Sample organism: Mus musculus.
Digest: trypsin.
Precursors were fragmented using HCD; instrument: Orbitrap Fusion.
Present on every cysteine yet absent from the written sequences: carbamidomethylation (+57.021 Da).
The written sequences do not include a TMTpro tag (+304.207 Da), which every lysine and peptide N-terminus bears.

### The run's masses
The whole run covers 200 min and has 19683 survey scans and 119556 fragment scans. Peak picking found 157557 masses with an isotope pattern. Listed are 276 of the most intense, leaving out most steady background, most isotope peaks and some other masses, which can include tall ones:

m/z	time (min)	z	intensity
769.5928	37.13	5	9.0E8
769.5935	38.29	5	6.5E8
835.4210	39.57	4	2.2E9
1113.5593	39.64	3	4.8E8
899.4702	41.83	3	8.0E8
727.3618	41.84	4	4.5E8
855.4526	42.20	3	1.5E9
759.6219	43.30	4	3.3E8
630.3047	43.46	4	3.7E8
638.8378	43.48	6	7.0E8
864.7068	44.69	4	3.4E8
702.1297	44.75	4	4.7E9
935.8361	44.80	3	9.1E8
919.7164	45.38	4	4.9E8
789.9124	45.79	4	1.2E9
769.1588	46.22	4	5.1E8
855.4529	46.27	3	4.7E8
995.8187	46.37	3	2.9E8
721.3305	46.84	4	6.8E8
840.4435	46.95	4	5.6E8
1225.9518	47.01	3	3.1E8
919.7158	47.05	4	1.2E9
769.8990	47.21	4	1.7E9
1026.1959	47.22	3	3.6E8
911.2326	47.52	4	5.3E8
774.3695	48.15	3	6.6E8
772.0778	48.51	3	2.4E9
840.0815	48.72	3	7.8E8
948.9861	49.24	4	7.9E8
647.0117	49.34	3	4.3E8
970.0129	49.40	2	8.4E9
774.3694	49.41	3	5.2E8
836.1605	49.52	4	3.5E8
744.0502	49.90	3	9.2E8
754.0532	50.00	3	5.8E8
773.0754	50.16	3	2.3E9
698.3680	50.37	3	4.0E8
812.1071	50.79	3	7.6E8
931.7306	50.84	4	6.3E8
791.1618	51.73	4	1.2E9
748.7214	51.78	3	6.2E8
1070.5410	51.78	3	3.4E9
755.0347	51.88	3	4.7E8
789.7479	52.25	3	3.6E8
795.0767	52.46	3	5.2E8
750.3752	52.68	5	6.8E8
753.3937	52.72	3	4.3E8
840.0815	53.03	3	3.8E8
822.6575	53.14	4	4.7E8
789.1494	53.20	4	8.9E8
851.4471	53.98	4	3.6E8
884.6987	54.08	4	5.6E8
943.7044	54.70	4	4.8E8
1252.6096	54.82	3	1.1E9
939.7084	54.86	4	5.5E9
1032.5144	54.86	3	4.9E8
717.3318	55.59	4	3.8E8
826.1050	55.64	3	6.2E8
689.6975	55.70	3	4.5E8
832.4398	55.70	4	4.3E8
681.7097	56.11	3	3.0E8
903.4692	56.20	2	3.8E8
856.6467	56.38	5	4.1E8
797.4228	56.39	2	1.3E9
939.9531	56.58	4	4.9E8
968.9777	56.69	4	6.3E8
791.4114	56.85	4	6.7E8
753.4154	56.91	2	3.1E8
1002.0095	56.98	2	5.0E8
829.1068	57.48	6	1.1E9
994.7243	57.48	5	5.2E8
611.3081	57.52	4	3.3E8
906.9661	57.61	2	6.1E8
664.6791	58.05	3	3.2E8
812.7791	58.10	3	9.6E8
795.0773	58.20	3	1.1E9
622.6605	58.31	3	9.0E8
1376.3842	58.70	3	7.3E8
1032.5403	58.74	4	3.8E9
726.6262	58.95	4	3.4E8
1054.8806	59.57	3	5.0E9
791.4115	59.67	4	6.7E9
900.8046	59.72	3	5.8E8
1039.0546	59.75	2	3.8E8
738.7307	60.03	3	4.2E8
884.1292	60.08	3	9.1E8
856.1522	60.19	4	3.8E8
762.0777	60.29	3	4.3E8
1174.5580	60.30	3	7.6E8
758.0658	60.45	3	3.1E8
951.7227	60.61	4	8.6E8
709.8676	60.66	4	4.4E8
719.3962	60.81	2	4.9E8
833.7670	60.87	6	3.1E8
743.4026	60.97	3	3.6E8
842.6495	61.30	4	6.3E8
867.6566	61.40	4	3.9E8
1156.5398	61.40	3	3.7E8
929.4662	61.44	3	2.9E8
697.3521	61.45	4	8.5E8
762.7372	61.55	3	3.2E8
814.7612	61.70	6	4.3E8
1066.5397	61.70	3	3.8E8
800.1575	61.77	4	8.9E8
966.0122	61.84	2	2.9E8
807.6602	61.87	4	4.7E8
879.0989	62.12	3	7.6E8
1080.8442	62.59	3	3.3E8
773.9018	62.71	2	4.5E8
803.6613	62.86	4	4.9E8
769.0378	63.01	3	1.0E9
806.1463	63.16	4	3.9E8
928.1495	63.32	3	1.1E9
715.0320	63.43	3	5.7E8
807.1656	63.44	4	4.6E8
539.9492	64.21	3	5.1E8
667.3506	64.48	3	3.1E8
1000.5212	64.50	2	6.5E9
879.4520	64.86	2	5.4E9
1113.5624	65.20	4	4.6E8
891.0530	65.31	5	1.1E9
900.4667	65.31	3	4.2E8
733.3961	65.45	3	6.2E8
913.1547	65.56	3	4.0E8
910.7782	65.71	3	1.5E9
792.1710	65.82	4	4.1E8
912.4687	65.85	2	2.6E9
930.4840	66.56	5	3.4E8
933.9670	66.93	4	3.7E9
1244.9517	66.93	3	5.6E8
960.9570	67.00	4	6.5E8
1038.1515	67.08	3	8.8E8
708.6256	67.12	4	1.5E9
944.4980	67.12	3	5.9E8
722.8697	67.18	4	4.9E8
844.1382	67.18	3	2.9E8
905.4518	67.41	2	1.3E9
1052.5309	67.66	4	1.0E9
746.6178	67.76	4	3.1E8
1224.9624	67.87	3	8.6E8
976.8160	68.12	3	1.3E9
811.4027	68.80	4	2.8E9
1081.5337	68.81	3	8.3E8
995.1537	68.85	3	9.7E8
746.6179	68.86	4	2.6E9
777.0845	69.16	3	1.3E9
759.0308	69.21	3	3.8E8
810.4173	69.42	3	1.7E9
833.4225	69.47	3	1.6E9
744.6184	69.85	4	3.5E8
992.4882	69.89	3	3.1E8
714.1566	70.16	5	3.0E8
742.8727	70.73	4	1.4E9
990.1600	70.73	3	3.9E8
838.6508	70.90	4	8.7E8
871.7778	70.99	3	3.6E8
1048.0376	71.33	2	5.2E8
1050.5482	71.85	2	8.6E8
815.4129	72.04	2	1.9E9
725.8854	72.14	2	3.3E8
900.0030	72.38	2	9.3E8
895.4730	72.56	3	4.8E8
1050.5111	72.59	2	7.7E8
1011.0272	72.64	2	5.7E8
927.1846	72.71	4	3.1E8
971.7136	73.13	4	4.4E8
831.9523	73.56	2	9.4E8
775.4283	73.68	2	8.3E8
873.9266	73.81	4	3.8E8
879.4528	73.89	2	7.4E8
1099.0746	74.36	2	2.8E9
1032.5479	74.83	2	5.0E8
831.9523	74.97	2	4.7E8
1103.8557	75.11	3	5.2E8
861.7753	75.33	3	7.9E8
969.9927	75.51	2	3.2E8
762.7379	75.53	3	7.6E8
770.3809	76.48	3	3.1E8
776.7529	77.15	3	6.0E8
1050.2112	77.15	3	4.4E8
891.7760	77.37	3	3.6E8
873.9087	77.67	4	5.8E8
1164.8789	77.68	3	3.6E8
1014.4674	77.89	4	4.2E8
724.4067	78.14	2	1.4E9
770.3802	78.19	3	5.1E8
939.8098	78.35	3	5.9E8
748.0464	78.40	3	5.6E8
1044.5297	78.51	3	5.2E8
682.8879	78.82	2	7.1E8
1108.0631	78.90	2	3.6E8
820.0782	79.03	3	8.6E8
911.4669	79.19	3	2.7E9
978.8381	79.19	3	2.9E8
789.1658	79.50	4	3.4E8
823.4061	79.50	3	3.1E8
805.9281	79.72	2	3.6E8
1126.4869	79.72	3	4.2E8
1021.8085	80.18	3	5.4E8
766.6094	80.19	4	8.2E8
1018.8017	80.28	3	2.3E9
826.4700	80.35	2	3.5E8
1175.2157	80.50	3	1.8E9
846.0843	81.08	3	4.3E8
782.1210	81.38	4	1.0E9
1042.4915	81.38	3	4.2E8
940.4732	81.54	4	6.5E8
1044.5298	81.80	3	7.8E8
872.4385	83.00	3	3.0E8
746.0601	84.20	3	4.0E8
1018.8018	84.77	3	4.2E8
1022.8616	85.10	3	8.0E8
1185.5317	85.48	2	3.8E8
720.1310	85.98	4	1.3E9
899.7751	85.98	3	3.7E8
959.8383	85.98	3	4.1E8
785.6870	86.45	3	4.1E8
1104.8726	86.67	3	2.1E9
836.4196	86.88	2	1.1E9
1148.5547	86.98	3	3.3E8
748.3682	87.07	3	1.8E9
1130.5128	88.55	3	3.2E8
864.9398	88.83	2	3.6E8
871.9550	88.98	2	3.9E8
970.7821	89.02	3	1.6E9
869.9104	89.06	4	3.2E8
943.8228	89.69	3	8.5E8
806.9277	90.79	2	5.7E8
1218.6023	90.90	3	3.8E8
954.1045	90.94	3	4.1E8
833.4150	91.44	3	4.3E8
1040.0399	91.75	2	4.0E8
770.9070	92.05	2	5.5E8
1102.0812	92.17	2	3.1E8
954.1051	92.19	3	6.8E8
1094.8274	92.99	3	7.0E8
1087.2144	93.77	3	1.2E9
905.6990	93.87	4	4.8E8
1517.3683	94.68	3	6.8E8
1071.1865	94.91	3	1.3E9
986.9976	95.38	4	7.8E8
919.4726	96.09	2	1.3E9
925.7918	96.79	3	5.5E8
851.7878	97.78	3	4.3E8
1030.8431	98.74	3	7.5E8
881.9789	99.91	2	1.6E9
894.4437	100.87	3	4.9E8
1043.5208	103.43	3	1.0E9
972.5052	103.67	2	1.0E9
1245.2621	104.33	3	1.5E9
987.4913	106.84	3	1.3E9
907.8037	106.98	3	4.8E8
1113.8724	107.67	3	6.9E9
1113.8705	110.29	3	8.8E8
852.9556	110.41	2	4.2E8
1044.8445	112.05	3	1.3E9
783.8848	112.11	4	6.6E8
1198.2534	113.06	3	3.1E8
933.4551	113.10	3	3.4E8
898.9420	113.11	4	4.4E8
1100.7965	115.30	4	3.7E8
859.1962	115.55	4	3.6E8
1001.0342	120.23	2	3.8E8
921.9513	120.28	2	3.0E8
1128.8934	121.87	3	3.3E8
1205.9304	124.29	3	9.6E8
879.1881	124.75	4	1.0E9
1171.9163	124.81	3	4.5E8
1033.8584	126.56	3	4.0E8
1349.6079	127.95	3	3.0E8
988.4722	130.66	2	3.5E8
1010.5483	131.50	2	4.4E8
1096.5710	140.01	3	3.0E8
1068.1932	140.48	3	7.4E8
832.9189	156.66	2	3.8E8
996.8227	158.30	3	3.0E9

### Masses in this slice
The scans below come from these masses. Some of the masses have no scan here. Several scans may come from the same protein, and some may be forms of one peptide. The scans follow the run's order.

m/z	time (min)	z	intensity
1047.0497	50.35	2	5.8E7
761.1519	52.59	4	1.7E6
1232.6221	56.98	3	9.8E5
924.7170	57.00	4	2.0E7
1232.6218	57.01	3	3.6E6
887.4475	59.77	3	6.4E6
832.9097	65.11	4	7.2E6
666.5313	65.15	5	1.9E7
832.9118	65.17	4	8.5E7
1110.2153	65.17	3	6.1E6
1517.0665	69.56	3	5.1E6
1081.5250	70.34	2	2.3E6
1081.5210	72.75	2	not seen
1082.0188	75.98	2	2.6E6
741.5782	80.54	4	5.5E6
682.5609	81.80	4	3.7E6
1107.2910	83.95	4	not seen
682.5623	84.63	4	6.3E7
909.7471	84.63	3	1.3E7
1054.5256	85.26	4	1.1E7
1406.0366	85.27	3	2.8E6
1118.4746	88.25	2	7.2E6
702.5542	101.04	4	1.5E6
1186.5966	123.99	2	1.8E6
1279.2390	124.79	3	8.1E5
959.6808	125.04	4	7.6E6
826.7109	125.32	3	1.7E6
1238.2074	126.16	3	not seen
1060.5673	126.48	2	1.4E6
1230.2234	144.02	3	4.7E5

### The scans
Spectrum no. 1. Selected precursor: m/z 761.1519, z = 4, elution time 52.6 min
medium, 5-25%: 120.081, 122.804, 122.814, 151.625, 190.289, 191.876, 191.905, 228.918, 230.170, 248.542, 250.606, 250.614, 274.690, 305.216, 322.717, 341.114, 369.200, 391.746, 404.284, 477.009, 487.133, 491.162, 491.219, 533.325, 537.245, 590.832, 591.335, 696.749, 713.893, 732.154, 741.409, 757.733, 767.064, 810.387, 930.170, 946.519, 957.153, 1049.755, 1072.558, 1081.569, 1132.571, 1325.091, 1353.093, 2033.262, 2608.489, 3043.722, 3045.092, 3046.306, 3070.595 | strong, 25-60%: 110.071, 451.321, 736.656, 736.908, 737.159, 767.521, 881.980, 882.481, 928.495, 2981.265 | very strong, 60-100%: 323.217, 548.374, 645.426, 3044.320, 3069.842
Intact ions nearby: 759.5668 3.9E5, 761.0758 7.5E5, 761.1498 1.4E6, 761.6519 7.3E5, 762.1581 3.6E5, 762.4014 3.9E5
Fragment matches:
- 451.321: y1
- 548.374: y2
- 274.690: y2++
- 645.426: y3
- 323.217: y3++
- 391.746: y4++
- 591.335: y9++
- 404.284: b1
- 533.325: b2
- 946.519: b6
- 881.980: b11-H3PO4++
- 1081.569: b16-H3PO4++
- 736.656: precursor-H3PO4++++
- 537.245: int. PSGASH
- 110.071: imm H
- 305.216: tag ion
- 736.908: precursor-H3PO4++++ M+1
- 737.159: precursor-H3PO4++++ M+2
- 882.481: b11-H3PO4++ M+1
Likeliest peptide: VELGQN[+0.9840]GEEKS[+79.9663]PSGASHPPK 90%
Protein: CapZ-interacting protein (Rcsd1, Q3UZA1)

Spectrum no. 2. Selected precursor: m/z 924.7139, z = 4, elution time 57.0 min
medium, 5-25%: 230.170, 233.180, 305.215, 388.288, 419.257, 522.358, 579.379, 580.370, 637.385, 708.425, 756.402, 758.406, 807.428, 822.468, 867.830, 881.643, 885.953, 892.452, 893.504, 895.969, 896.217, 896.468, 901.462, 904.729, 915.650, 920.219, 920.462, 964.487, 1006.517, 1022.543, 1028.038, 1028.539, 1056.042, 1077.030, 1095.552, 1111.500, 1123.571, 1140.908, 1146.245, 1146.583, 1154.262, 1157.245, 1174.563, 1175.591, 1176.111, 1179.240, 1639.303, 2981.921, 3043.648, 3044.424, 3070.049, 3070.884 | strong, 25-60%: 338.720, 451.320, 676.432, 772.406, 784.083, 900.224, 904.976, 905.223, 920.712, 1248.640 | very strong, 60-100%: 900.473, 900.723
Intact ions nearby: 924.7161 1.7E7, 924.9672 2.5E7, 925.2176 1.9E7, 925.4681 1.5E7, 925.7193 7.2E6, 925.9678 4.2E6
Fragment matches:
- 451.320: y1
- 580.370: y2
- 637.385: y3
- 708.425: y4
- 822.468: y5
- 893.504: y6
- 1022.543: y7
- 1248.640: y9
- 1077.030: y16++
- 1639.303: y23++
- 419.257: b1
- 1111.500: b7
- 772.406: b8++
- 1006.517: b12++
- 1056.042: b13++
- 756.402: b14+++
- 1028.038: y16-H3PO4++
- 900.224: precursor-H3PO4++++
- 920.219: precursor-H2O++++
- 920.462: precursor-NH3++++
- 305.215: tag ion
- 900.473: precursor-H3PO4++++ M+1
- 900.723: precursor-H3PO4++++ M+2
- 920.712: precursor-NH3++++ M+1
- 1028.539: y16-H3PO4++ M+1
Likeliest peptide: NTCNSTEKPEELVRT[+79.9663]PEEANAGEK 99%
Protein: CapZ-interacting protein (Rcsd1, Q3UZA1)

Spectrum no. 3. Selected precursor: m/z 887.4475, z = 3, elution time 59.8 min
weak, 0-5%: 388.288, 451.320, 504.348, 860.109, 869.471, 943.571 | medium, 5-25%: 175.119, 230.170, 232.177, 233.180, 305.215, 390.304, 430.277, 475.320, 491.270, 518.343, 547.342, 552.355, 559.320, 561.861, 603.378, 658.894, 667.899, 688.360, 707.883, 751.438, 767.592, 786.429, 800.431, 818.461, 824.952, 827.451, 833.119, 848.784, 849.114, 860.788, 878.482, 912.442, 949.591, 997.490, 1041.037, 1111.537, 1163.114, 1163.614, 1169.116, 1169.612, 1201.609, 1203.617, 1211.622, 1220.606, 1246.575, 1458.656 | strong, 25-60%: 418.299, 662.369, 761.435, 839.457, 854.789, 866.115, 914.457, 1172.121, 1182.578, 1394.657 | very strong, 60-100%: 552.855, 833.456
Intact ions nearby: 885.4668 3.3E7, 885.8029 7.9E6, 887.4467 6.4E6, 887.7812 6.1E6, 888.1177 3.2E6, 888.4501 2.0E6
Fragment matches:
- 175.119: y1
- 430.277: y4
- 559.320: y5
- 688.360: y6
- 914.457: y8
- 1246.575: y11
- 1458.656: y13
- 418.299: b1
- 475.320: b2
- 603.378: b3
- 518.343: b4++
- 707.883: b7++
- 997.490: y9-CH4SO
- 1111.537: y10-CH4SO
- 1182.578: y11-CH4SO
- 1394.657: y13-CH4SO
- 552.855: b5-H3PO4++
- 658.894: b7-H3PO4++
- 751.438: b9-H3PO4++
- 824.952: b10-H3PO4++
- 390.304: a1
- 854.789: precursor-H3PO4+++
- 866.115: precursor-CH4SO+++
- 305.215: tag ion
Likeliest peptide: LGQKS[+79.9663]PDANM[+15.9949]PEEEGVVR 99%
Protein: CapZ-interacting protein (Rcsd1, Q3UZA1)

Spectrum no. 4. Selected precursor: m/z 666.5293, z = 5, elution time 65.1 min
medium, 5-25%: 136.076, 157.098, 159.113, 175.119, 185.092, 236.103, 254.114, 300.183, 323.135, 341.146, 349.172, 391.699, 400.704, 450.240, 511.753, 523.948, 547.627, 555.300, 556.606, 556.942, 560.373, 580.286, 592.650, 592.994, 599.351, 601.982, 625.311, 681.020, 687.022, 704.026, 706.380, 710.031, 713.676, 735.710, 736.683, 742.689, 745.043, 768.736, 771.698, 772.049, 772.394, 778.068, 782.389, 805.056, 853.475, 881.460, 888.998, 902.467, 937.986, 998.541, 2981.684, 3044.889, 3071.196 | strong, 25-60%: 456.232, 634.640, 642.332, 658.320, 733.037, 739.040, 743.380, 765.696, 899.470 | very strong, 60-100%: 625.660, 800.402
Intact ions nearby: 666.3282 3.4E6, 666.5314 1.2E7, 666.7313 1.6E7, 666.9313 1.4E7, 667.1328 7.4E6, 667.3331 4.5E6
Fragment matches:
- 175.119: y1
- 456.232: y4
- 555.300: y5
- 642.332: y6
- 743.380: y7
- 800.402: y8
- 400.704: y8++
- 899.470: y9
- 450.240: y9++
- 998.541: y10
- 556.606: b8+++
- 580.286: b9+++
- 634.640: b10+++
- 658.320: b11+++
- 625.311: y6-NH3
- 782.389: y8-H2O
- 391.699: y8-H2O++
- 881.460: y9-H2O
- 349.172: b3-H3PO4++
- 511.753: b6-H3PO4++
- 902.467: b10-H3PO4++
- 937.986: b11-H3PO4++
- 157.098: int. VG
- 185.092: int. PS
- 136.076: imm Y
- 556.942: b8+++ M+1
Likeliest peptide: S[+79.9663]RS[+79.9663]PLDKDAYAPSSSVVGTSVGSHR 99%
Protein: RNA-binding protein 15 (Rbm15, Q0VBL3)

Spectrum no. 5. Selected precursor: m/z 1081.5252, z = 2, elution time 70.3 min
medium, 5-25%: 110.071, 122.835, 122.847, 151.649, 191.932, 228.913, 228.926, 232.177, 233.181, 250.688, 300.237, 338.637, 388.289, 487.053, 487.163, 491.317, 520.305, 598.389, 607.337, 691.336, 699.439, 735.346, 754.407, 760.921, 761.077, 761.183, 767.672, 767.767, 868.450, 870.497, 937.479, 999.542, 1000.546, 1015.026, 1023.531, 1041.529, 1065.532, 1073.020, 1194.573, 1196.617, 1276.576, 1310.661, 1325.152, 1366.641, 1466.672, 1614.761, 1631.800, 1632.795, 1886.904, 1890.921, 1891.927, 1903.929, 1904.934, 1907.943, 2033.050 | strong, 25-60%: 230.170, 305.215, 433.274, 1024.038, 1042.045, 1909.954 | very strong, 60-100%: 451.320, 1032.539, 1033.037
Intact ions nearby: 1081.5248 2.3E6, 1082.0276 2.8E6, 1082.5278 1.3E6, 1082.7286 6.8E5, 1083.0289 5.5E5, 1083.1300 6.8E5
Fragment matches:
- 451.320: y1
- 598.389: y2
- 699.439: y3
- 870.497: y5
- 999.542: y6
- 433.274: b1
- 520.305: b2
- 607.337: b3
- 754.407: b4
- 868.450: b5
- 1196.617: y8-H3PO4
- 1310.661: y9-H3PO4
- 1631.800: y12-H3PO4
- 937.479: b6-H3PO4
- 1065.532: b7-H3PO4
- 1194.573: b8-H3PO4
- 1466.672: b11-H3PO4
- 1032.539: precursor-H3PO4++
- 1073.020: precursor-NH3++
- 305.215: tag ion
- 1000.546: y6 M+1
- 1033.037: precursor-H3PO4++ M+1
- 1632.795: y12-H3PO4 M+1
Likeliest peptide: QSSFNS[+79.9663]QEGNTFK 99%
Protein: Transient receptor potential cation channel subfamily M member 3 (Trpm3, J9SQF3)

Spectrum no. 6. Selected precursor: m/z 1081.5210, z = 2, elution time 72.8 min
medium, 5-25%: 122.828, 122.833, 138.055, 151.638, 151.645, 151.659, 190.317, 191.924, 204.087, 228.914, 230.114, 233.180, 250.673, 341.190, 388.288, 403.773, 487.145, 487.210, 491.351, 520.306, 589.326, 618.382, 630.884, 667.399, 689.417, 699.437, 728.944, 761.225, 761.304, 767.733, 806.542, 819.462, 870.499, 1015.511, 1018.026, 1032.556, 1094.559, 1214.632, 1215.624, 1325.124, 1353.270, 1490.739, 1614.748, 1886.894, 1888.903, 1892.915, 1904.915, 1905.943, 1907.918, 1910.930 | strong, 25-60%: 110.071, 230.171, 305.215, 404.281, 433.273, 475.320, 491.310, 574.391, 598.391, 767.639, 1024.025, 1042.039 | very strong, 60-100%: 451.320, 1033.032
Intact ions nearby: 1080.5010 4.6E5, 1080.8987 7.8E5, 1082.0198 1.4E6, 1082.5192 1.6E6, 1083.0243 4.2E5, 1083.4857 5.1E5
The same precursor as scan 5, but 2 min later. A modification may sit on another residue here, which would move the fragments between the two sites. The peaks in common include that scan's b1, b2, y1, y2, y3 and y5.
Fragment matches:
- 451.320: y1
- 598.391: y2
- 699.437: y3
- 870.499: y5
- 1214.632: y8
- 433.273: b1
- 520.306: b2
- 589.326: b3-H3PO4
- 305.215: tag ion
Likeliest peptide: QSS[+79.9663]FNSQEGNTFK 98%
Protein: Transient receptor potential cation channel subfamily M member 3 (Trpm3, J9SQF3)

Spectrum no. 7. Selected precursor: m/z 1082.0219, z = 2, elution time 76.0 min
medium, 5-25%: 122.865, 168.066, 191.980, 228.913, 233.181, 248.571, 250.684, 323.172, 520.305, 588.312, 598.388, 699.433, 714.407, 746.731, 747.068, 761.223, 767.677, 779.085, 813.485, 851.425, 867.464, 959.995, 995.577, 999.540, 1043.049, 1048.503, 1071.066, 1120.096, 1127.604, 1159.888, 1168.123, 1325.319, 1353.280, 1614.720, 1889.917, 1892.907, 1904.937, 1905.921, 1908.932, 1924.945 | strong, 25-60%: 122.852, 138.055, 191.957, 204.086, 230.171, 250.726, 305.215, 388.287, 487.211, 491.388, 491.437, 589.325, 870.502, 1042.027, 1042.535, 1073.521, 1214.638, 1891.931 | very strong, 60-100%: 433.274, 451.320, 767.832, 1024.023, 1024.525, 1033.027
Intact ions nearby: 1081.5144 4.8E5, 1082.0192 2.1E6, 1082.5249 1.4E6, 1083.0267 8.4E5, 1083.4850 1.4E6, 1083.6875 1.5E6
Against scan 5, the neutral mass is about 0.99 Da heavier. Shared peaks include scan 5's b1, b2, y1, y2, y3, y5 and y6.
Fragment matches:
- 451.320: y1
- 598.388: y2
- 699.433: y3
- 813.485: y4
- 870.502: y5
- 999.540: y6
- 1127.604: y7
- 1214.638: y8
- 433.274: b1
- 520.305: b2
- 589.325: b3-H3PO4
- 851.425: b5-H3PO4
- 1033.027: precursor-H3PO4++
- 305.215: tag ion
Likeliest peptide: QSS[+79.9663]FN[+0.9840]SQEGNTFK 80% / QSS[+79.9663]FNSQEGNTFK isolated at M+1 10%
A deamidated peptide is hard to tell from a heavier isotope of the unmodified one.
Protein: Transient receptor potential cation channel subfamily M member 3 (Trpm3, J9SQF3)

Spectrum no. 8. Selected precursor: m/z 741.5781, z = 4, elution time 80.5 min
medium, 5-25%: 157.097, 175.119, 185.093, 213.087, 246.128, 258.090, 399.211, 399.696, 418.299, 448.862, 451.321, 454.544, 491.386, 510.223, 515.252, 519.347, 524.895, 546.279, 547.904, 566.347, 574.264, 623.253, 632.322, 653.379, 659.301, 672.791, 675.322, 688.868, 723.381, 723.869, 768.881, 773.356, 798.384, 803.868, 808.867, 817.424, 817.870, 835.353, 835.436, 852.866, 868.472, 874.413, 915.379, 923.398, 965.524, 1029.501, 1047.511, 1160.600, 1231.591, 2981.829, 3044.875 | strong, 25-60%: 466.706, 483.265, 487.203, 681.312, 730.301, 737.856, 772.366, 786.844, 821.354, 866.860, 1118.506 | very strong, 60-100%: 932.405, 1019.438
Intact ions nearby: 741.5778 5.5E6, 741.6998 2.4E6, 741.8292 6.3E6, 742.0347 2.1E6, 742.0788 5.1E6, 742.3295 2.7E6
Fragment matches:
- 175.119: y1
- 399.211: y3
- 546.279: y4
- 675.322: y5
- 835.353: y6
- 932.405: y7
- 466.706: y7++
- 1019.438: y8
- 510.223: y8++
- 1118.506: y9
- 1231.591: y10
- 623.253: b7++
- 672.791: b8++
- 448.862: b8+++
- 730.301: b9++
- 487.203: b9+++
- 786.844: b10++
- 524.895: b10+++
- 866.860: b11++
- 923.398: b12++
- 915.379: y7-NH3
- 798.384: b4-H3PO4
- 399.696: b4-H3PO4++
- 574.264: b7-H3PO4++
- 681.312: b9-H3PO4++
- 737.856: b10-H3PO4++
- 817.870: b11-H3PO4++
- 874.413: b12-H3PO4++
- 157.097: int. SP-CO
- 185.093: int. SP
- 258.090: int. PC
Likeliest peptide: RS[+79.9663]TS[+79.9663]PHDVDLCLVSPCEFSHR 65% / RST[+79.9663]S[+79.9663]PHDVDLCLVSPCEFSHR 25% / RS[+79.9663]T[+79.9663]SPHDVDLCLVSPCEFSHR 5%
The doubt is over which residue is modified.
Protein: Microtubule-associated protein 1S (Map1s, Q8C052)

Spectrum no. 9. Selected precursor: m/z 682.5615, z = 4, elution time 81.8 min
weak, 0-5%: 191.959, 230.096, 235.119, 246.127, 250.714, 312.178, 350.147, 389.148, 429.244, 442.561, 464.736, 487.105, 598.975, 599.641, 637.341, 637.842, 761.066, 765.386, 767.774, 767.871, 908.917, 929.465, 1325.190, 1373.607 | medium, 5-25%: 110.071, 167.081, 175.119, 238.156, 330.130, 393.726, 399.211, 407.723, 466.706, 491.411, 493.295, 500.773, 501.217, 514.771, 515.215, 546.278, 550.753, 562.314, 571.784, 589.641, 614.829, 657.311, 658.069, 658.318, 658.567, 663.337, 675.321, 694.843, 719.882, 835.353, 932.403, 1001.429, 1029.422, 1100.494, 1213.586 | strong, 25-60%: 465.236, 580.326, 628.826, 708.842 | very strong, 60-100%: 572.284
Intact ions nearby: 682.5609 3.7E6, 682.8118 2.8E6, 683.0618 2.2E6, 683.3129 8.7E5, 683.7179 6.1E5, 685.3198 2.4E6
Fragment matches:
- 175.119: y1
- 312.178: y2
- 399.211: y3
- 546.278: y4
- 675.321: y5
- 835.353: y6
- 932.403: y7
- 466.706: y7++
- 493.295: b2
- 580.326: b3
- 407.723: b5++
- 929.465: b6
- 465.236: b6++
- 514.771: b7++
- 572.284: b8++
- 628.826: b9++
- 708.842: b10++
- 765.386: b11++
- 657.311: y5-H2O
- 1001.429: y8-H3PO4
- 501.217: y8-H3PO4++
- 1100.494: y9-H3PO4
- 550.753: y9-H3PO4++
- 1213.586: y10-H3PO4
- 1373.607: y11-H3PO4
- 562.314: b3-H2O
- 658.069: precursor-H3PO4++++
- 235.119: int. PH
- 330.130: int. DVD
- 350.147: int. PHD
- 389.148: int. DLC
- 110.071: imm H
- 658.318: precursor-H3PO4++++ M+1
- 658.567: precursor-H3PO4++++ M+2
Likeliest peptide: STSPHDVDLCLVS[+79.9663]PCEFSHR 99%
Protein: Microtubule-associated protein 1S (Map1s, Q8C052)

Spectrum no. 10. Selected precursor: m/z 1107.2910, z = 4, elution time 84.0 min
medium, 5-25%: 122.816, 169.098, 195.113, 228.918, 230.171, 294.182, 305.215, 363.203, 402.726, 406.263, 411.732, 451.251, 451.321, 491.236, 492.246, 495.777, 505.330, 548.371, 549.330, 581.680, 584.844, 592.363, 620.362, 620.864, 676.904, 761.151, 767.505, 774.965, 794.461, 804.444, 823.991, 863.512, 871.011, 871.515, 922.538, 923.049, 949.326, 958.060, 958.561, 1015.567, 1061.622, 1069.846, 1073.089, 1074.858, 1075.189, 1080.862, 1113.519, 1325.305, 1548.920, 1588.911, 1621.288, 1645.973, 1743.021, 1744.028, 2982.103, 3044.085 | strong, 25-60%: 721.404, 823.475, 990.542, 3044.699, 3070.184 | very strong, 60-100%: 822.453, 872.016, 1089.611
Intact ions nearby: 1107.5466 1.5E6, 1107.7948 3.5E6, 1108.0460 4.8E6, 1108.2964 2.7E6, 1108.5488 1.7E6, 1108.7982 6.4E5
Fragment matches:
- 451.321: y1
- 584.844: y7++
- 676.904: y9++
- 1548.920: y11
- 774.965: y11++
- 1645.973: y12
- 549.330: y12+++
- 1743.021: y13
- 872.016: y13++
- 581.680: y13+++
- 922.538: y14++
- 958.060: y15++
- 1015.567: y16++
- 1073.089: y17++
- 620.362: b3
- 721.404: b4
- 863.512: y13-NH3++
- 592.363: a3
- 294.182: int. VPP
- 305.215: tag ion
- 958.561: y15++ M+1
- 1744.028: y13 M+1
Likeliest peptide: VSETPAVPPVS[+79.9663]EDDEDDDDDATPPPVIAPRPEHTK 80% / VSET[+79.9663]PAVPPVSEDDEDDDDDATPPPVIAPRPEHTK 5%
The doubt is over which residue is modified.
Protein: Serine/threonine-protein kinase PAK 1 (Pak1, O88643)

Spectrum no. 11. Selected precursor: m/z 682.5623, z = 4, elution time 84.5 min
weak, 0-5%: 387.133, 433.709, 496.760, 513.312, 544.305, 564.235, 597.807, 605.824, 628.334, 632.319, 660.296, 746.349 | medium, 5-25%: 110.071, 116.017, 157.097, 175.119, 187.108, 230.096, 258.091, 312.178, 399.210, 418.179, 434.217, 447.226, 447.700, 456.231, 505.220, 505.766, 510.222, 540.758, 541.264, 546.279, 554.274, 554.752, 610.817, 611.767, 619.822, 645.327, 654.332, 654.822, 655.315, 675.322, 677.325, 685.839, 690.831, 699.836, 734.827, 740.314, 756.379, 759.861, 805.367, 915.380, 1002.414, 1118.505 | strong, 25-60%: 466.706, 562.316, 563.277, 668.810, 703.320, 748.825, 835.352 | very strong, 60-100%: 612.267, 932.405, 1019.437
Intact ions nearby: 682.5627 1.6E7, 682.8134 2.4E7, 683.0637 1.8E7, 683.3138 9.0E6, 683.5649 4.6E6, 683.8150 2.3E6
The same precursor as scan 9, but 3 min later. A modification may sit on another residue here, which would move the fragments between the two sites. Shared peaks include that scan's y1, y2, y3, y4, y5, y6, y7 and y7++.
Fragment matches:
- 175.119: y1
- 312.178: y2
- 399.210: y3
- 546.279: y4
- 675.322: y5
- 835.352: y6
- 418.179: y6++
- 932.405: y7
- 466.706: y7++
- 1019.437: y8
- 510.222: y8++
- 1118.505: y9
- 660.296: b3
- 505.220: b6++
- 554.752: b7++
- 612.267: b8++
- 668.810: b9++
- 748.825: b10++
- 805.367: b11++
- 915.380: y7-NH3
- 1002.414: y8-NH3
- 562.316: b3-H3PO4
- 456.231: b6-H3PO4++
- 505.766: b7-H3PO4++
- 563.277: b8-H3PO4++
- 619.822: b9-H3PO4++
- 699.836: b10-H3PO4++
- 756.379: b11-H3PO4++
- 187.108: int. VS
- 230.096: int. PC-CO
- 258.091: int. PC
- 387.133: int. PCE
- 677.325: int. PHDVDL
- 110.071: imm H
Likeliest peptide: S[+79.9663]TSPHDVDLCLVSPCEFSHR 65% / STS[+79.9663]PHDVDLCLVSPCEFSHR 25% / ST[+79.9663]SPHDVDLCLVSPCEFSHR 5%
The doubt is over which residue is modified.
Protein: Microtubule-associated protein 1S (Map1s, Q8C052)

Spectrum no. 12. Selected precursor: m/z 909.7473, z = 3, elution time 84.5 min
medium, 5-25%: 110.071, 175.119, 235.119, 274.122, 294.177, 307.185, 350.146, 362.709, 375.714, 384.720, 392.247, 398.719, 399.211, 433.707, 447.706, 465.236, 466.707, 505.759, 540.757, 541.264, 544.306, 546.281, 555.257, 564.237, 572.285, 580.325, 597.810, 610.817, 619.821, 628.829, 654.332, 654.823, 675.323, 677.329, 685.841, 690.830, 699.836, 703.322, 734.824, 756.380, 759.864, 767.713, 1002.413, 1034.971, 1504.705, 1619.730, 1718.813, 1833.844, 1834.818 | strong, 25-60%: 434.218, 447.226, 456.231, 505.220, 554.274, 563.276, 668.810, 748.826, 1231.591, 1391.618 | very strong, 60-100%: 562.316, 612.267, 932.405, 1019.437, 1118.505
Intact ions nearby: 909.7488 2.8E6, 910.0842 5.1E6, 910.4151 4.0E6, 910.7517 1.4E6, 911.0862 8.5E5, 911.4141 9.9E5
Same neutral mass as scan 9, in a different charge state, but 3 min later. A modification may sit on another residue here, which would move the fragments between the two sites. Recurring here: scan 9's y1, y3, y4, y5, y7 and y7++.
Fragment matches:
- 175.119: y1
- 399.211: y3
- 546.281: y4
- 675.323: y5
- 932.405: y7
- 466.707: y7++
- 1019.437: y8
- 1118.505: y9
- 1231.591: y10
- 1391.618: y11
- 1504.705: y12
- 1619.730: y13
- 1718.813: y14
- 1833.844: y15
- 392.247: b1
- 447.706: b5++
- 505.220: b6++
- 612.267: b8++
- 668.810: b9++
- 748.826: b10++
- 1002.413: y8-NH3
- 562.316: b3-H3PO4
- 398.719: b5-H3PO4++
- 456.231: b6-H3PO4++
- 563.276: b8-H3PO4++
- 619.821: b9-H3PO4++
- 699.836: b10-H3PO4++
- 756.380: b11-H3PO4++
- 235.119: int. PH
- 274.122: int. LC
- 350.146: int. PHD
- 677.329: int. PHDVDL
- 110.071: imm H
Likeliest peptide: STS[+79.9663]PHDVDLCLVSPCEFSHR 65% / ST[+79.9663]SPHDVDLCLVSPCEFSHR 20% / S[+79.9663]TSPHDVDLCLVSPCEFSHR 15%
The doubt is over which residue is modified.
Protein: Microtubule-associated protein 1S (Map1s, Q8C052)

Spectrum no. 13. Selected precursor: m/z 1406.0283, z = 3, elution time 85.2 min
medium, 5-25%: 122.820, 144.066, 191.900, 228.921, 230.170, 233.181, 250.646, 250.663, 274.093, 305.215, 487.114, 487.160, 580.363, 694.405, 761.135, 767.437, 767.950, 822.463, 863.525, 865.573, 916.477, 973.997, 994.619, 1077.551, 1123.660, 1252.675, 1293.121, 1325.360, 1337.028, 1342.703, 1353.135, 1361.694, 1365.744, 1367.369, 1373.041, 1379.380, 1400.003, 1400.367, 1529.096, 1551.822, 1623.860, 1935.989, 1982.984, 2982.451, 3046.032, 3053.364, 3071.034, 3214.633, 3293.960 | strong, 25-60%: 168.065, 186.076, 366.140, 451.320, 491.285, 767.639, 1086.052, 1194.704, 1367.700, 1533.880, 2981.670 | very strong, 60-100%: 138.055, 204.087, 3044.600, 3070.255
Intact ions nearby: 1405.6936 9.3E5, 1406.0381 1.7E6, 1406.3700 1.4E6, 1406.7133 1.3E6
Fragment matches:
- 451.320: y1
- 580.363: y2
- 694.405: y3
- 822.463: y4
- 1252.675: y8
- 1365.744: y9
- 1551.822: y11
- 1086.052: y18++
- 865.573: b2
- 994.619: b3
- 1123.660: b4
- 1194.704: b5
- 1533.880: b8
- 767.437: b8++
- 1373.041: precursor-H3PO4+++
- 305.215: tag ion
Likeliest peptide: QKEEAPLEPSCS[+79.9663]PGADHAAGEITSEIQNEK isolated at M+1 75% / QKEEAPLEPS[+79.9663]CSPGADHAAGEITSEIQNEK isolated at M+1 15%
The doubt is over which residue is modified.
Protein: CapZ-interacting protein (Rcsd1, Q3UZA1)

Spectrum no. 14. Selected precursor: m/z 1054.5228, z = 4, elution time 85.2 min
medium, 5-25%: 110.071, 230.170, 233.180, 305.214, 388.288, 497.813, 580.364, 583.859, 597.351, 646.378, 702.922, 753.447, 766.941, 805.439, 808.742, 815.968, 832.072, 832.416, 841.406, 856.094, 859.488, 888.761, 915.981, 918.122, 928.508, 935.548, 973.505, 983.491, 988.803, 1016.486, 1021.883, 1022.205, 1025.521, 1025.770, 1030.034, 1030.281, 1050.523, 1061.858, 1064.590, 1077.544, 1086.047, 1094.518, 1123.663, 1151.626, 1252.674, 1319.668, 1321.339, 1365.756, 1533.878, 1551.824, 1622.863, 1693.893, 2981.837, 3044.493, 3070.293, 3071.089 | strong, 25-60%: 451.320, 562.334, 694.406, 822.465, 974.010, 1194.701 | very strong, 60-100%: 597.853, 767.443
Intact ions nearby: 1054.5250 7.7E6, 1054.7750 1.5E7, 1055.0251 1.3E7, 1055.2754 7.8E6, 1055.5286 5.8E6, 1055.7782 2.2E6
Fragment matches:
- 451.320: y1
- 580.364: y2
- 694.406: y3
- 822.465: y4
- 935.548: y5
- 1064.590: y6
- 1151.626: y7
- 1252.674: y8
- 1365.756: y9
- 1551.824: y11
- 1622.863: y12
- 1693.893: y13
- 915.981: y14++
- 1086.047: y18++
- 497.813: b3++
- 1123.663: b4
- 562.334: b4++
- 1194.701: b5
- 597.853: b5++
- 646.378: b6++
- 702.922: b7++
- 1533.878: b8
- 767.443: b8++
- 815.968: b9++
- 859.488: b10++
- 841.406: b17+++
- 888.761: b19+++
- 805.439: y4-NH3
- 1077.544: y18-NH3++
- 974.010: b12-H3PO4++
- 1030.034: precursor-H3PO4++++
- 110.071: imm H
- 305.214: tag ion
- 1030.281: precursor-H3PO4++++ M+1
Likeliest peptide: QKEEAPLEPSCS[+79.9663]PGADHAAGEITSEIQNEK 95%
Protein: CapZ-interacting protein (Rcsd1, Q3UZA1)

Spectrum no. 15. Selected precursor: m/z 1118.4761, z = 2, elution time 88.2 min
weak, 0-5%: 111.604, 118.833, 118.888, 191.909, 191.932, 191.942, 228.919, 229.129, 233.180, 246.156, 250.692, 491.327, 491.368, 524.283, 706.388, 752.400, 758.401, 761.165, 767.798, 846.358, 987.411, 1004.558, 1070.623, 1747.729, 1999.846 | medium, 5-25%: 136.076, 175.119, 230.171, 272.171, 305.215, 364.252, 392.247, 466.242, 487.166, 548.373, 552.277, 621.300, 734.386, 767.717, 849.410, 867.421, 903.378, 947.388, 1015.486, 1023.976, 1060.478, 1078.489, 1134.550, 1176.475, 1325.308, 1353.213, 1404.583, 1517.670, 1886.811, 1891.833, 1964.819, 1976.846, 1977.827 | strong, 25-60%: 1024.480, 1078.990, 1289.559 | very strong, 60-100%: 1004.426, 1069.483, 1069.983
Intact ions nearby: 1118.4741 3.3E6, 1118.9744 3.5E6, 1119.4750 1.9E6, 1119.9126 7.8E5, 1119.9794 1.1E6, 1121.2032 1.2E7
Fragment matches:
- 175.119: y1
- 246.156: y2
- 466.242: y4
- 846.358: y7
- 903.378: y8
- 1004.426: y9
- 1176.475: y11
- 1289.559: y12
- 1404.583: y13
- 1517.670: y14
- 392.247: b1
- 552.277: b2
- 947.388: b5
- 1060.478: b6
- 229.129: y2-NH3
- 621.300: b3-H3PO4
- 734.386: b4-H3PO4
- 849.410: b5-H3PO4
- 1134.550: b8-H3PO4
- 364.252: a1
- 524.283: a2
- 1069.483: precursor-H3PO4++
- 136.076: imm Y
- 305.215: tag ion
- 1069.983: precursor-H3PO4++ M+1
Likeliest peptide: SCS[+79.9663]LDLGDTGGCYGYAR 99%
Protein: Leucine-rich repeat and fibronectin type-III domain-containing protein 4 (Lrfn4, Q80XU8)

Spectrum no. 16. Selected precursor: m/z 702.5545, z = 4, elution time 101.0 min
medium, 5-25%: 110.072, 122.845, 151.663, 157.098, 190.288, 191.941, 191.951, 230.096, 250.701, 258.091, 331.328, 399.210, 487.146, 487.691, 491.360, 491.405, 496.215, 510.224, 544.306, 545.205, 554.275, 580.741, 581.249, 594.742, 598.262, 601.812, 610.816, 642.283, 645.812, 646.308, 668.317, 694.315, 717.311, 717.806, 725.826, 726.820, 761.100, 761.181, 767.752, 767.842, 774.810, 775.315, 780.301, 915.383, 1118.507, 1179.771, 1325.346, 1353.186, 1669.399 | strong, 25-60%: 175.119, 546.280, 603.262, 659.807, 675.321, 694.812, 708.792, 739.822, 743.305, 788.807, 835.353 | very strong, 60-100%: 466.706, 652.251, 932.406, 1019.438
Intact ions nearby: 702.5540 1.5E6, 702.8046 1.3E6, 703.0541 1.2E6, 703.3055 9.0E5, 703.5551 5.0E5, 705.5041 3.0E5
Compared with scan 9, this peptide measures about 79.97 Da heavier. The peaks in common include that scan's y1, y3, y4, y5, y6, y7 and y7++.
Fragment matches:
- 175.119: y1
- 399.210: y3
- 546.280: y4
- 675.321: y5
- 835.353: y6
- 932.406: y7
- 466.706: y7++
- 1019.438: y8
- 510.224: y8++
- 1118.507: y9
- 487.691: b5++
- 545.205: b6++
- 594.742: b7++
- 652.251: b8++
- 708.792: b9++
- 788.807: b10++
- 915.383: y7-NH3
- 642.283: b3-H3PO4
- 496.215: b6-H3PO4++
- 603.262: b8-H3PO4++
- 659.807: b9-H3PO4++
- 739.822: b10-H3PO4++
- 230.096: int. PC-CO
- 258.091: int. PC
- 110.072: imm H
Likeliest peptide: S[+79.9663]TS[+79.9663]PHDVDLCLVSPCEFSHR 70% / S[+79.9663]T[+79.9663]SPHDVDLCLVSPCEFSHR 15% / ST[+79.9663]S[+79.9663]PHDVDLCLVSPCEFSHR 10%
The doubt is over which residue is modified.
Protein: Microtubule-associated protein 1S (Map1s, Q8C052)

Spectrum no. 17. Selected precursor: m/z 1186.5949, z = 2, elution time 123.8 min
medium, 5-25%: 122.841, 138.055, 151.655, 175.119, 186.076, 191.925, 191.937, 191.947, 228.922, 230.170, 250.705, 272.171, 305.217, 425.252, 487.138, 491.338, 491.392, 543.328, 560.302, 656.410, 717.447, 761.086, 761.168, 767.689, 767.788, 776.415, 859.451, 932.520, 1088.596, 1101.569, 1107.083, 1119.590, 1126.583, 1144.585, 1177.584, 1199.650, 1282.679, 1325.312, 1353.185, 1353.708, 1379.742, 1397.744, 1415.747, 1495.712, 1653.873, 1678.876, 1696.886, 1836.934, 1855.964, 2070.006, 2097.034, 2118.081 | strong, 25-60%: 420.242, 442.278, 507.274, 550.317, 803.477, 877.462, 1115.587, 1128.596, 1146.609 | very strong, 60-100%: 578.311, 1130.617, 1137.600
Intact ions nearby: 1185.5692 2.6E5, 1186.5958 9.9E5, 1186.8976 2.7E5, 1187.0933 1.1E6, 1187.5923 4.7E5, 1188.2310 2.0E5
Fragment matches:
- 175.119: y1
- 442.278: y4
- 543.328: y5
- 656.410: y6
- 803.477: y7
- 932.520: y8
- 1130.617: y10
- 1495.712: y13
- 420.242: b1
- 507.274: b2
- 578.311: b3
- 776.415: b5
- 877.462: b6
- 425.252: y4-NH3
- 1199.650: y11-H3PO4
- 1397.744: y13-H3PO4
- 1696.886: y16-H3PO4
- 560.302: b3-H2O
- 859.451: b6-H2O
- 1144.585: b9-H3PO4
- 550.317: a3
- 1137.600: precursor-H3PO4++
- 1177.584: precursor-H2O++
- 305.217: tag ion
Likeliest peptide: DSAPTTPTS[+79.9663]PTEFLTPGLR 95%
Protein: Sacsin (Sacs, Q9JLC8)

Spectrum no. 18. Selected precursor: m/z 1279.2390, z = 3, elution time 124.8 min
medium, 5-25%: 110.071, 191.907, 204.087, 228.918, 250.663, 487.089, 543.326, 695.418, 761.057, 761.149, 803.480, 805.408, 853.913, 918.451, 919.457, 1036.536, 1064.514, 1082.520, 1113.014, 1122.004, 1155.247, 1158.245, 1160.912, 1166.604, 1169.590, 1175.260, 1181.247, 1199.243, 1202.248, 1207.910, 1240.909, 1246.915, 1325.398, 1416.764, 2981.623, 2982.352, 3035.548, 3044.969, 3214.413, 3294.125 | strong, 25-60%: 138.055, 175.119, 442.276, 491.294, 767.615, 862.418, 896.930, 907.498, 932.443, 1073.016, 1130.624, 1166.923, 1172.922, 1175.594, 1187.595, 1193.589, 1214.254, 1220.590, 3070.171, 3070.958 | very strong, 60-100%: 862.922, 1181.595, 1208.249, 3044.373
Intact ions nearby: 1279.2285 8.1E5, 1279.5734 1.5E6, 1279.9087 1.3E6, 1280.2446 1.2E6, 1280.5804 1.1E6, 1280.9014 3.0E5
Compared with scan 17, this peptide measures about 1463.52 Da heavier. The peaks in common include that scan's y1, y4, y5, y7 and y10.
Fragment matches:
- 175.119: y1
- 442.276: y4
- 543.326: y5
- 803.480: y7
- 1130.624: y10
- 695.418: b3
- 907.498: b5
- 1036.536: b6
- 862.418: b12++
- 853.913: b12-NH3++
- 896.930: b13-H3PO4++
- 932.443: b14-H3PO4++
- 1122.004: b17-H3PO4++
- 862.922: b12++ M+1
Likeliest peptide: FSRPDESSQNRDS[+79.9663]APTT[+79.9663]PTS[+79.9663]PTEFLTPGLR 65% / FSRPDESSQNRDS[+79.9663]APT[+79.9663]TPTS[+79.9663]PTEFLTPGLR 15%
The doubt is over which residue is modified.
Protein: Sacsin (Sacs, Q9JLC8), if the peptide is right

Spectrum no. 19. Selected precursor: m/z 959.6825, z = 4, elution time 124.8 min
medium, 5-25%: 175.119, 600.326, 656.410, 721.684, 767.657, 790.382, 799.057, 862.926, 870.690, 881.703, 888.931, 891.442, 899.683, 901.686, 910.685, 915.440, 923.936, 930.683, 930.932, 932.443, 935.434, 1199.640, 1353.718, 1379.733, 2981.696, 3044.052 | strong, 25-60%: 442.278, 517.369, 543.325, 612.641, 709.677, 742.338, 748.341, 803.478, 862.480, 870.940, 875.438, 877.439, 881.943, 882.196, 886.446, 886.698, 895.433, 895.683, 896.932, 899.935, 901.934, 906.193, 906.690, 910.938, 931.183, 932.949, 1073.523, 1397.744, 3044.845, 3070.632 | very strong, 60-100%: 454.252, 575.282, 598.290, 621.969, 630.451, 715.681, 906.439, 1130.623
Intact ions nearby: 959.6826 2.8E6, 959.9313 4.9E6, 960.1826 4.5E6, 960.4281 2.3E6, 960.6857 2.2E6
Fragment matches:
- 175.119: y1
- 442.278: y4
- 543.325: y5
- 656.410: y6
- 803.478: y7
- 1130.623: y10
- 454.252: b5++
- 1199.640: y11-H3PO4
- 600.326: y11-H3PO4++
- 1397.744: y13-H3PO4
- 888.931: y16-H3PO4++
- 896.932: b13-H3PO4++
- 932.443: b14-H3PO4++
- 932.949: b14-H3PO4++ M+1
Likeliest peptide: FSRPDES[+79.9663]SQNRDSAPTT[+79.9663]PTS[+79.9663]PTEFLTPGLR 30% / FSRPDESS[+79.9663]QNRDSAPTT[+79.9663]PTS[+79.9663]PTEFLTPGLR 20% / FSRPDESSQNRDS[+79.9663]APTT[+79.9663]PTS[+79.9663]PTEFLTPGLR 15% / FSRPDES[+79.9663]SQNRDSAPT[+79.9663]TPTS[+79.9663]PTEFLTPGLR 5%
The doubt is over which residue is modified.
Protein: Sacsin (Sacs, Q9JLC8), if the peptide is right

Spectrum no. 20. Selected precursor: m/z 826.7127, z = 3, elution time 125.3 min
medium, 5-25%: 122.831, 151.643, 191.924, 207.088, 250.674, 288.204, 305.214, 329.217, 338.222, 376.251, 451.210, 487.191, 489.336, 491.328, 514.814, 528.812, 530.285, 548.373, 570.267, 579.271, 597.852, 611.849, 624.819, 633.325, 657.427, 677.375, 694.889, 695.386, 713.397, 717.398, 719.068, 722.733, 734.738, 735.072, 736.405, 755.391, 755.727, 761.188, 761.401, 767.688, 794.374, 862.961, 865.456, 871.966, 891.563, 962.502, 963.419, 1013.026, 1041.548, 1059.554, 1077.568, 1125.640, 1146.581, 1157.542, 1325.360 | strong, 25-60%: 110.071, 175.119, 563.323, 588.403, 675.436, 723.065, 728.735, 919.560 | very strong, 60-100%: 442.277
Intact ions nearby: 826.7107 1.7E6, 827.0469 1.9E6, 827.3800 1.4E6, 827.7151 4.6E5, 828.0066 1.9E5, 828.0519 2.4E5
Fragment matches:
- 175.119: y1
- 288.204: y2
- 442.277: y4
- 376.251: b1
- 489.336: b2
- 588.403: b3
- 675.436: b4
- 919.560: b6
- 528.812: b7++
- 695.386: y7-H3PO4
- 1157.542: y11-H3PO4
- 579.271: y11-H3PO4++
- 657.427: b4-H2O
- 1125.640: b8-H3PO4
- 563.323: b8-H3PO4++
- 611.849: b9-H3PO4++
- 891.563: a6
- 110.071: imm H
- 305.214: tag ion
Likeliest peptide: AIVSPFHS[+79.9663]PPST[+79.9663]PSS[+79.9663]PGIR 50% / AIVSPFHS[+79.9663]PPS[+79.9663]T[+79.9663]PSSPGIR 20% / AIVSPFHS[+79.9663]PPS[+79.9663]TPSS[+79.9663]PGIR 10% / AIVSPFHS[+79.9663]PPST[+79.9663]PS[+79.9663]SPGIR 10%
The doubt is over which residue is modified.
Protein: CapZ-interacting protein (Rcsd1, Q3UZA1)

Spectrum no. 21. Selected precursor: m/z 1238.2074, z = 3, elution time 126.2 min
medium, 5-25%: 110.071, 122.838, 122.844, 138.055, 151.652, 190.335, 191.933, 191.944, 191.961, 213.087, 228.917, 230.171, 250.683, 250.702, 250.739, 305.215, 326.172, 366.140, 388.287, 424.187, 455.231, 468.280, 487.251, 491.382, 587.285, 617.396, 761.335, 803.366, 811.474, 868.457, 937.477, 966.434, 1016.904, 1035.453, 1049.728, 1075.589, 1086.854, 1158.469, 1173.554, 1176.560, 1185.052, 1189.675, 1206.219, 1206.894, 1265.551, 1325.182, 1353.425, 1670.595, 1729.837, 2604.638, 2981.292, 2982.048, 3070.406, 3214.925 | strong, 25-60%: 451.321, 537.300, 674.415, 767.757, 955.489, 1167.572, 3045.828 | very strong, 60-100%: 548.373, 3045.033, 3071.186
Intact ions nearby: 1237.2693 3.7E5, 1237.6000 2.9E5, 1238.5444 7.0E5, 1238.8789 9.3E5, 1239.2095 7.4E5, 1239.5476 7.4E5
Fragment matches: nothing assigned
Likeliest peptide: not identified

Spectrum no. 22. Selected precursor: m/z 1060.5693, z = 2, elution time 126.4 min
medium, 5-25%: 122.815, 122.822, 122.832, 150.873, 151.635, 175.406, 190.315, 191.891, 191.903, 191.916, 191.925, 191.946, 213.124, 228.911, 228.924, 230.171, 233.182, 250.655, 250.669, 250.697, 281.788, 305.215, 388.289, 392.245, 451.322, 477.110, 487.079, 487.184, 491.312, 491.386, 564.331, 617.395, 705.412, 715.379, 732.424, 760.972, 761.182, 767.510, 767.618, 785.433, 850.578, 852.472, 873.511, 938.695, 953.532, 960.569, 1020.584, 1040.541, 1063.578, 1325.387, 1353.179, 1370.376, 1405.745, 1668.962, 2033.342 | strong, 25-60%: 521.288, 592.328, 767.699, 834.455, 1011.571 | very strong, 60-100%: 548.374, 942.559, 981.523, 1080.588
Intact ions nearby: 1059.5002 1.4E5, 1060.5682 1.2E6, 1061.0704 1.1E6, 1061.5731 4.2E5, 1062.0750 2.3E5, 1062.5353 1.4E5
Fragment matches:
- 451.322: y1
- 548.374: y2
- 715.379: y3
- 1040.541: y6
- 392.245: b1
- 521.288: b2
- 592.328: b3
- 705.412: b4
- 834.455: b5
- 981.523: b6
- 1080.588: b7
- 1405.745: b10
- 617.395: y3-H3PO4
- 732.424: y4-H3PO4
- 942.559: y6-H3PO4
- 564.331: a3
- 953.532: a6
- 1011.571: precursor-H3PO4++
- 305.215: tag ion
Likeliest peptide: SEALEFVPIDS[+79.9663]PK 99%
Protein: Lysine-rich nucleolar protein 1 (Knop1, Q9Z2Q2)

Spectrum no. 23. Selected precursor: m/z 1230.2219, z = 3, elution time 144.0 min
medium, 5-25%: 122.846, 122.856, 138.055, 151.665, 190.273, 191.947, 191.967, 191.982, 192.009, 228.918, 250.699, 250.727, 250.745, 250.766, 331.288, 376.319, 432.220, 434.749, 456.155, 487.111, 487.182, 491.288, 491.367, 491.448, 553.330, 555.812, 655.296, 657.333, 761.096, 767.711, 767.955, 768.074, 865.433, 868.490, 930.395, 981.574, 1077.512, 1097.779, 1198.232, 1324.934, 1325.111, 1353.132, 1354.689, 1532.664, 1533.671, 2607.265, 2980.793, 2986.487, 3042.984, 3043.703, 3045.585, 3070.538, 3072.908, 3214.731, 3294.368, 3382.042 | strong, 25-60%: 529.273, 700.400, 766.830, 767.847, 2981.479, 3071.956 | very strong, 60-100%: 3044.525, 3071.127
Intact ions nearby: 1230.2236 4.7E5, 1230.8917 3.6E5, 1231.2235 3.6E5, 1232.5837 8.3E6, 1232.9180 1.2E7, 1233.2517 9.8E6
Fragment matches:
- 432.220: y4
- 529.273: y5
- 657.333: y6
- 865.433: y8
- 1077.512: y10
- 553.330: b2
- 700.400: b3
- 868.490: b5
- 981.574: b6
- 1354.689: b9
- 1532.664: y14-H3PO4
- 766.830: y14-H3PO4++
- 655.296: int. PALEED
- 1533.671: y14-H3PO4 M+1
Likeliest peptide: FTFPALEEDVIYDDVPCES[+79.9663]PDAHQPGAER 90%
Protein: Rho guanine nucleotide exchange factor 10-like protein (Arhgef10l, A2AWP8)

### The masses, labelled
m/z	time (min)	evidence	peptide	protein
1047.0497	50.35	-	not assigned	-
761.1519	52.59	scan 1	VELGQN[+0.9840]GEEKS[+79.9663]PSGASHPPK	Rcsd1
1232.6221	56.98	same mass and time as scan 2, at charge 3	NTCNSTEKPEELVRT[+79.9663]PEEANAGEK	Rcsd1
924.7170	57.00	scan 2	NTCNSTEKPEELVRT[+79.9663]PEEANAGEK	Rcsd1
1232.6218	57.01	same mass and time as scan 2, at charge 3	NTCNSTEKPEELVRT[+79.9663]PEEANAGEK	Rcsd1
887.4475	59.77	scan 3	LGQKS[+79.9663]PDANM[+15.9949]PEEEGVVR	Rcsd1
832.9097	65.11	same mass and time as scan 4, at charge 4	S[+79.9663]RS[+79.9663]PLDKDAYAPSSSVVGTSVGSHR	Rbm15
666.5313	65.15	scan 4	S[+79.9663]RS[+79.9663]PLDKDAYAPSSSVVGTSVGSHR	Rbm15
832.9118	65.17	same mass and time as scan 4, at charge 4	S[+79.9663]RS[+79.9663]PLDKDAYAPSSSVVGTSVGSHR	Rbm15
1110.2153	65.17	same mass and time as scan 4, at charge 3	S[+79.9663]RS[+79.9663]PLDKDAYAPSSSVVGTSVGSHR	Rbm15
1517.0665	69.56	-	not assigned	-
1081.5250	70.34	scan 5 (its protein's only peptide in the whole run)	QSSFNS[+79.9663]QEGNTFK	Trpm3 (rests on one peptide)
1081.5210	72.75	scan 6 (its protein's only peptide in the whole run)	QSS[+79.9663]FNSQEGNTFK	Trpm3 (rests on one peptide)
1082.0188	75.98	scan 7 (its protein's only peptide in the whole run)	QSS[+79.9663]FN[+0.9840]SQEGNTFK (uncertain)	Trpm3 (rests on one peptide)
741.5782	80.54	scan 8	RS[+79.9663]TS[+79.9663]PHDVDLCLVSPCEFSHR (site uncertain)	Map1s
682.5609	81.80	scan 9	STSPHDVDLCLVS[+79.9663]PCEFSHR	Map1s
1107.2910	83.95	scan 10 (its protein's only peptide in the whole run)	VSETPAVPPVS[+79.9663]EDDEDDDDDATPPPVIAPRPEHTK (site uncertain)	Pak1 (rests on one peptide)
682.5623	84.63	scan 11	S[+79.9663]TSPHDVDLCLVSPCEFSHR (site uncertain)	Map1s
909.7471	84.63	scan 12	STS[+79.9663]PHDVDLCLVSPCEFSHR (site uncertain)	Map1s
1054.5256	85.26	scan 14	QKEEAPLEPSCS[+79.9663]PGADHAAGEITSEIQNEK	Rcsd1
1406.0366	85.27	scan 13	QKEEAPLEPSCS[+79.9663]PGADHAAGEITSEIQNEK isolated at M+1 (site uncertain)	Rcsd1
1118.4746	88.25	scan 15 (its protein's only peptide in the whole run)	SCS[+79.9663]LDLGDTGGCYGYAR	Lrfn4 (rests on one peptide)
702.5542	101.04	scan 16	S[+79.9663]TS[+79.9663]PHDVDLCLVSPCEFSHR (site uncertain)	Map1s
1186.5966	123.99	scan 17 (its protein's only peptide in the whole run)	DSAPTTPTS[+79.9663]PTEFLTPGLR	Sacs (rests on one peptide)
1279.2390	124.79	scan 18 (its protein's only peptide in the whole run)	FSRPDESSQNRDS[+79.9663]APTT[+79.9663]PTS[+79.9663]PTEFLTPGLR (uncertain)	Sacs, if the peptide is right (rests on one peptide)
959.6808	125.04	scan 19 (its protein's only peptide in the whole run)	FSRPDES[+79.9663]SQNRDSAPTT[+79.9663]PTS[+79.9663]PTEFLTPGLR (only a guess)	Sacs, if the peptide is right (rests on one peptide)
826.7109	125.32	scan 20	AIVSPFHS[+79.9663]PPST[+79.9663]PSS[+79.9663]PGIR (site uncertain)	Rcsd1
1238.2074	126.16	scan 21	not assigned	-
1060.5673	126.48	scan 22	SEALEFVPIDS[+79.9663]PK	Knop1
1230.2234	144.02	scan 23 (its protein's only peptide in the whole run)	FTFPALEEDVIYDDVPCES[+79.9663]PDAHQPGAER	Arhgef10l (rests on one peptide)

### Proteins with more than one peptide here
- Scans 1, 2, 3, 13, 14 and 20: 5 peptides of CapZ-interacting protein (Rcsd1, Q3UZA1). These scans cover residues 58-77, 113-131, 242-265, 329-346 and 369-398 of its 412 residues.
- Scans 8, 9, 11, 12 and 16: 2 peptides of Microtubule-associated protein 1S (Map1s, Q8C052). These scans cover residues 657-677 of its 973 residues.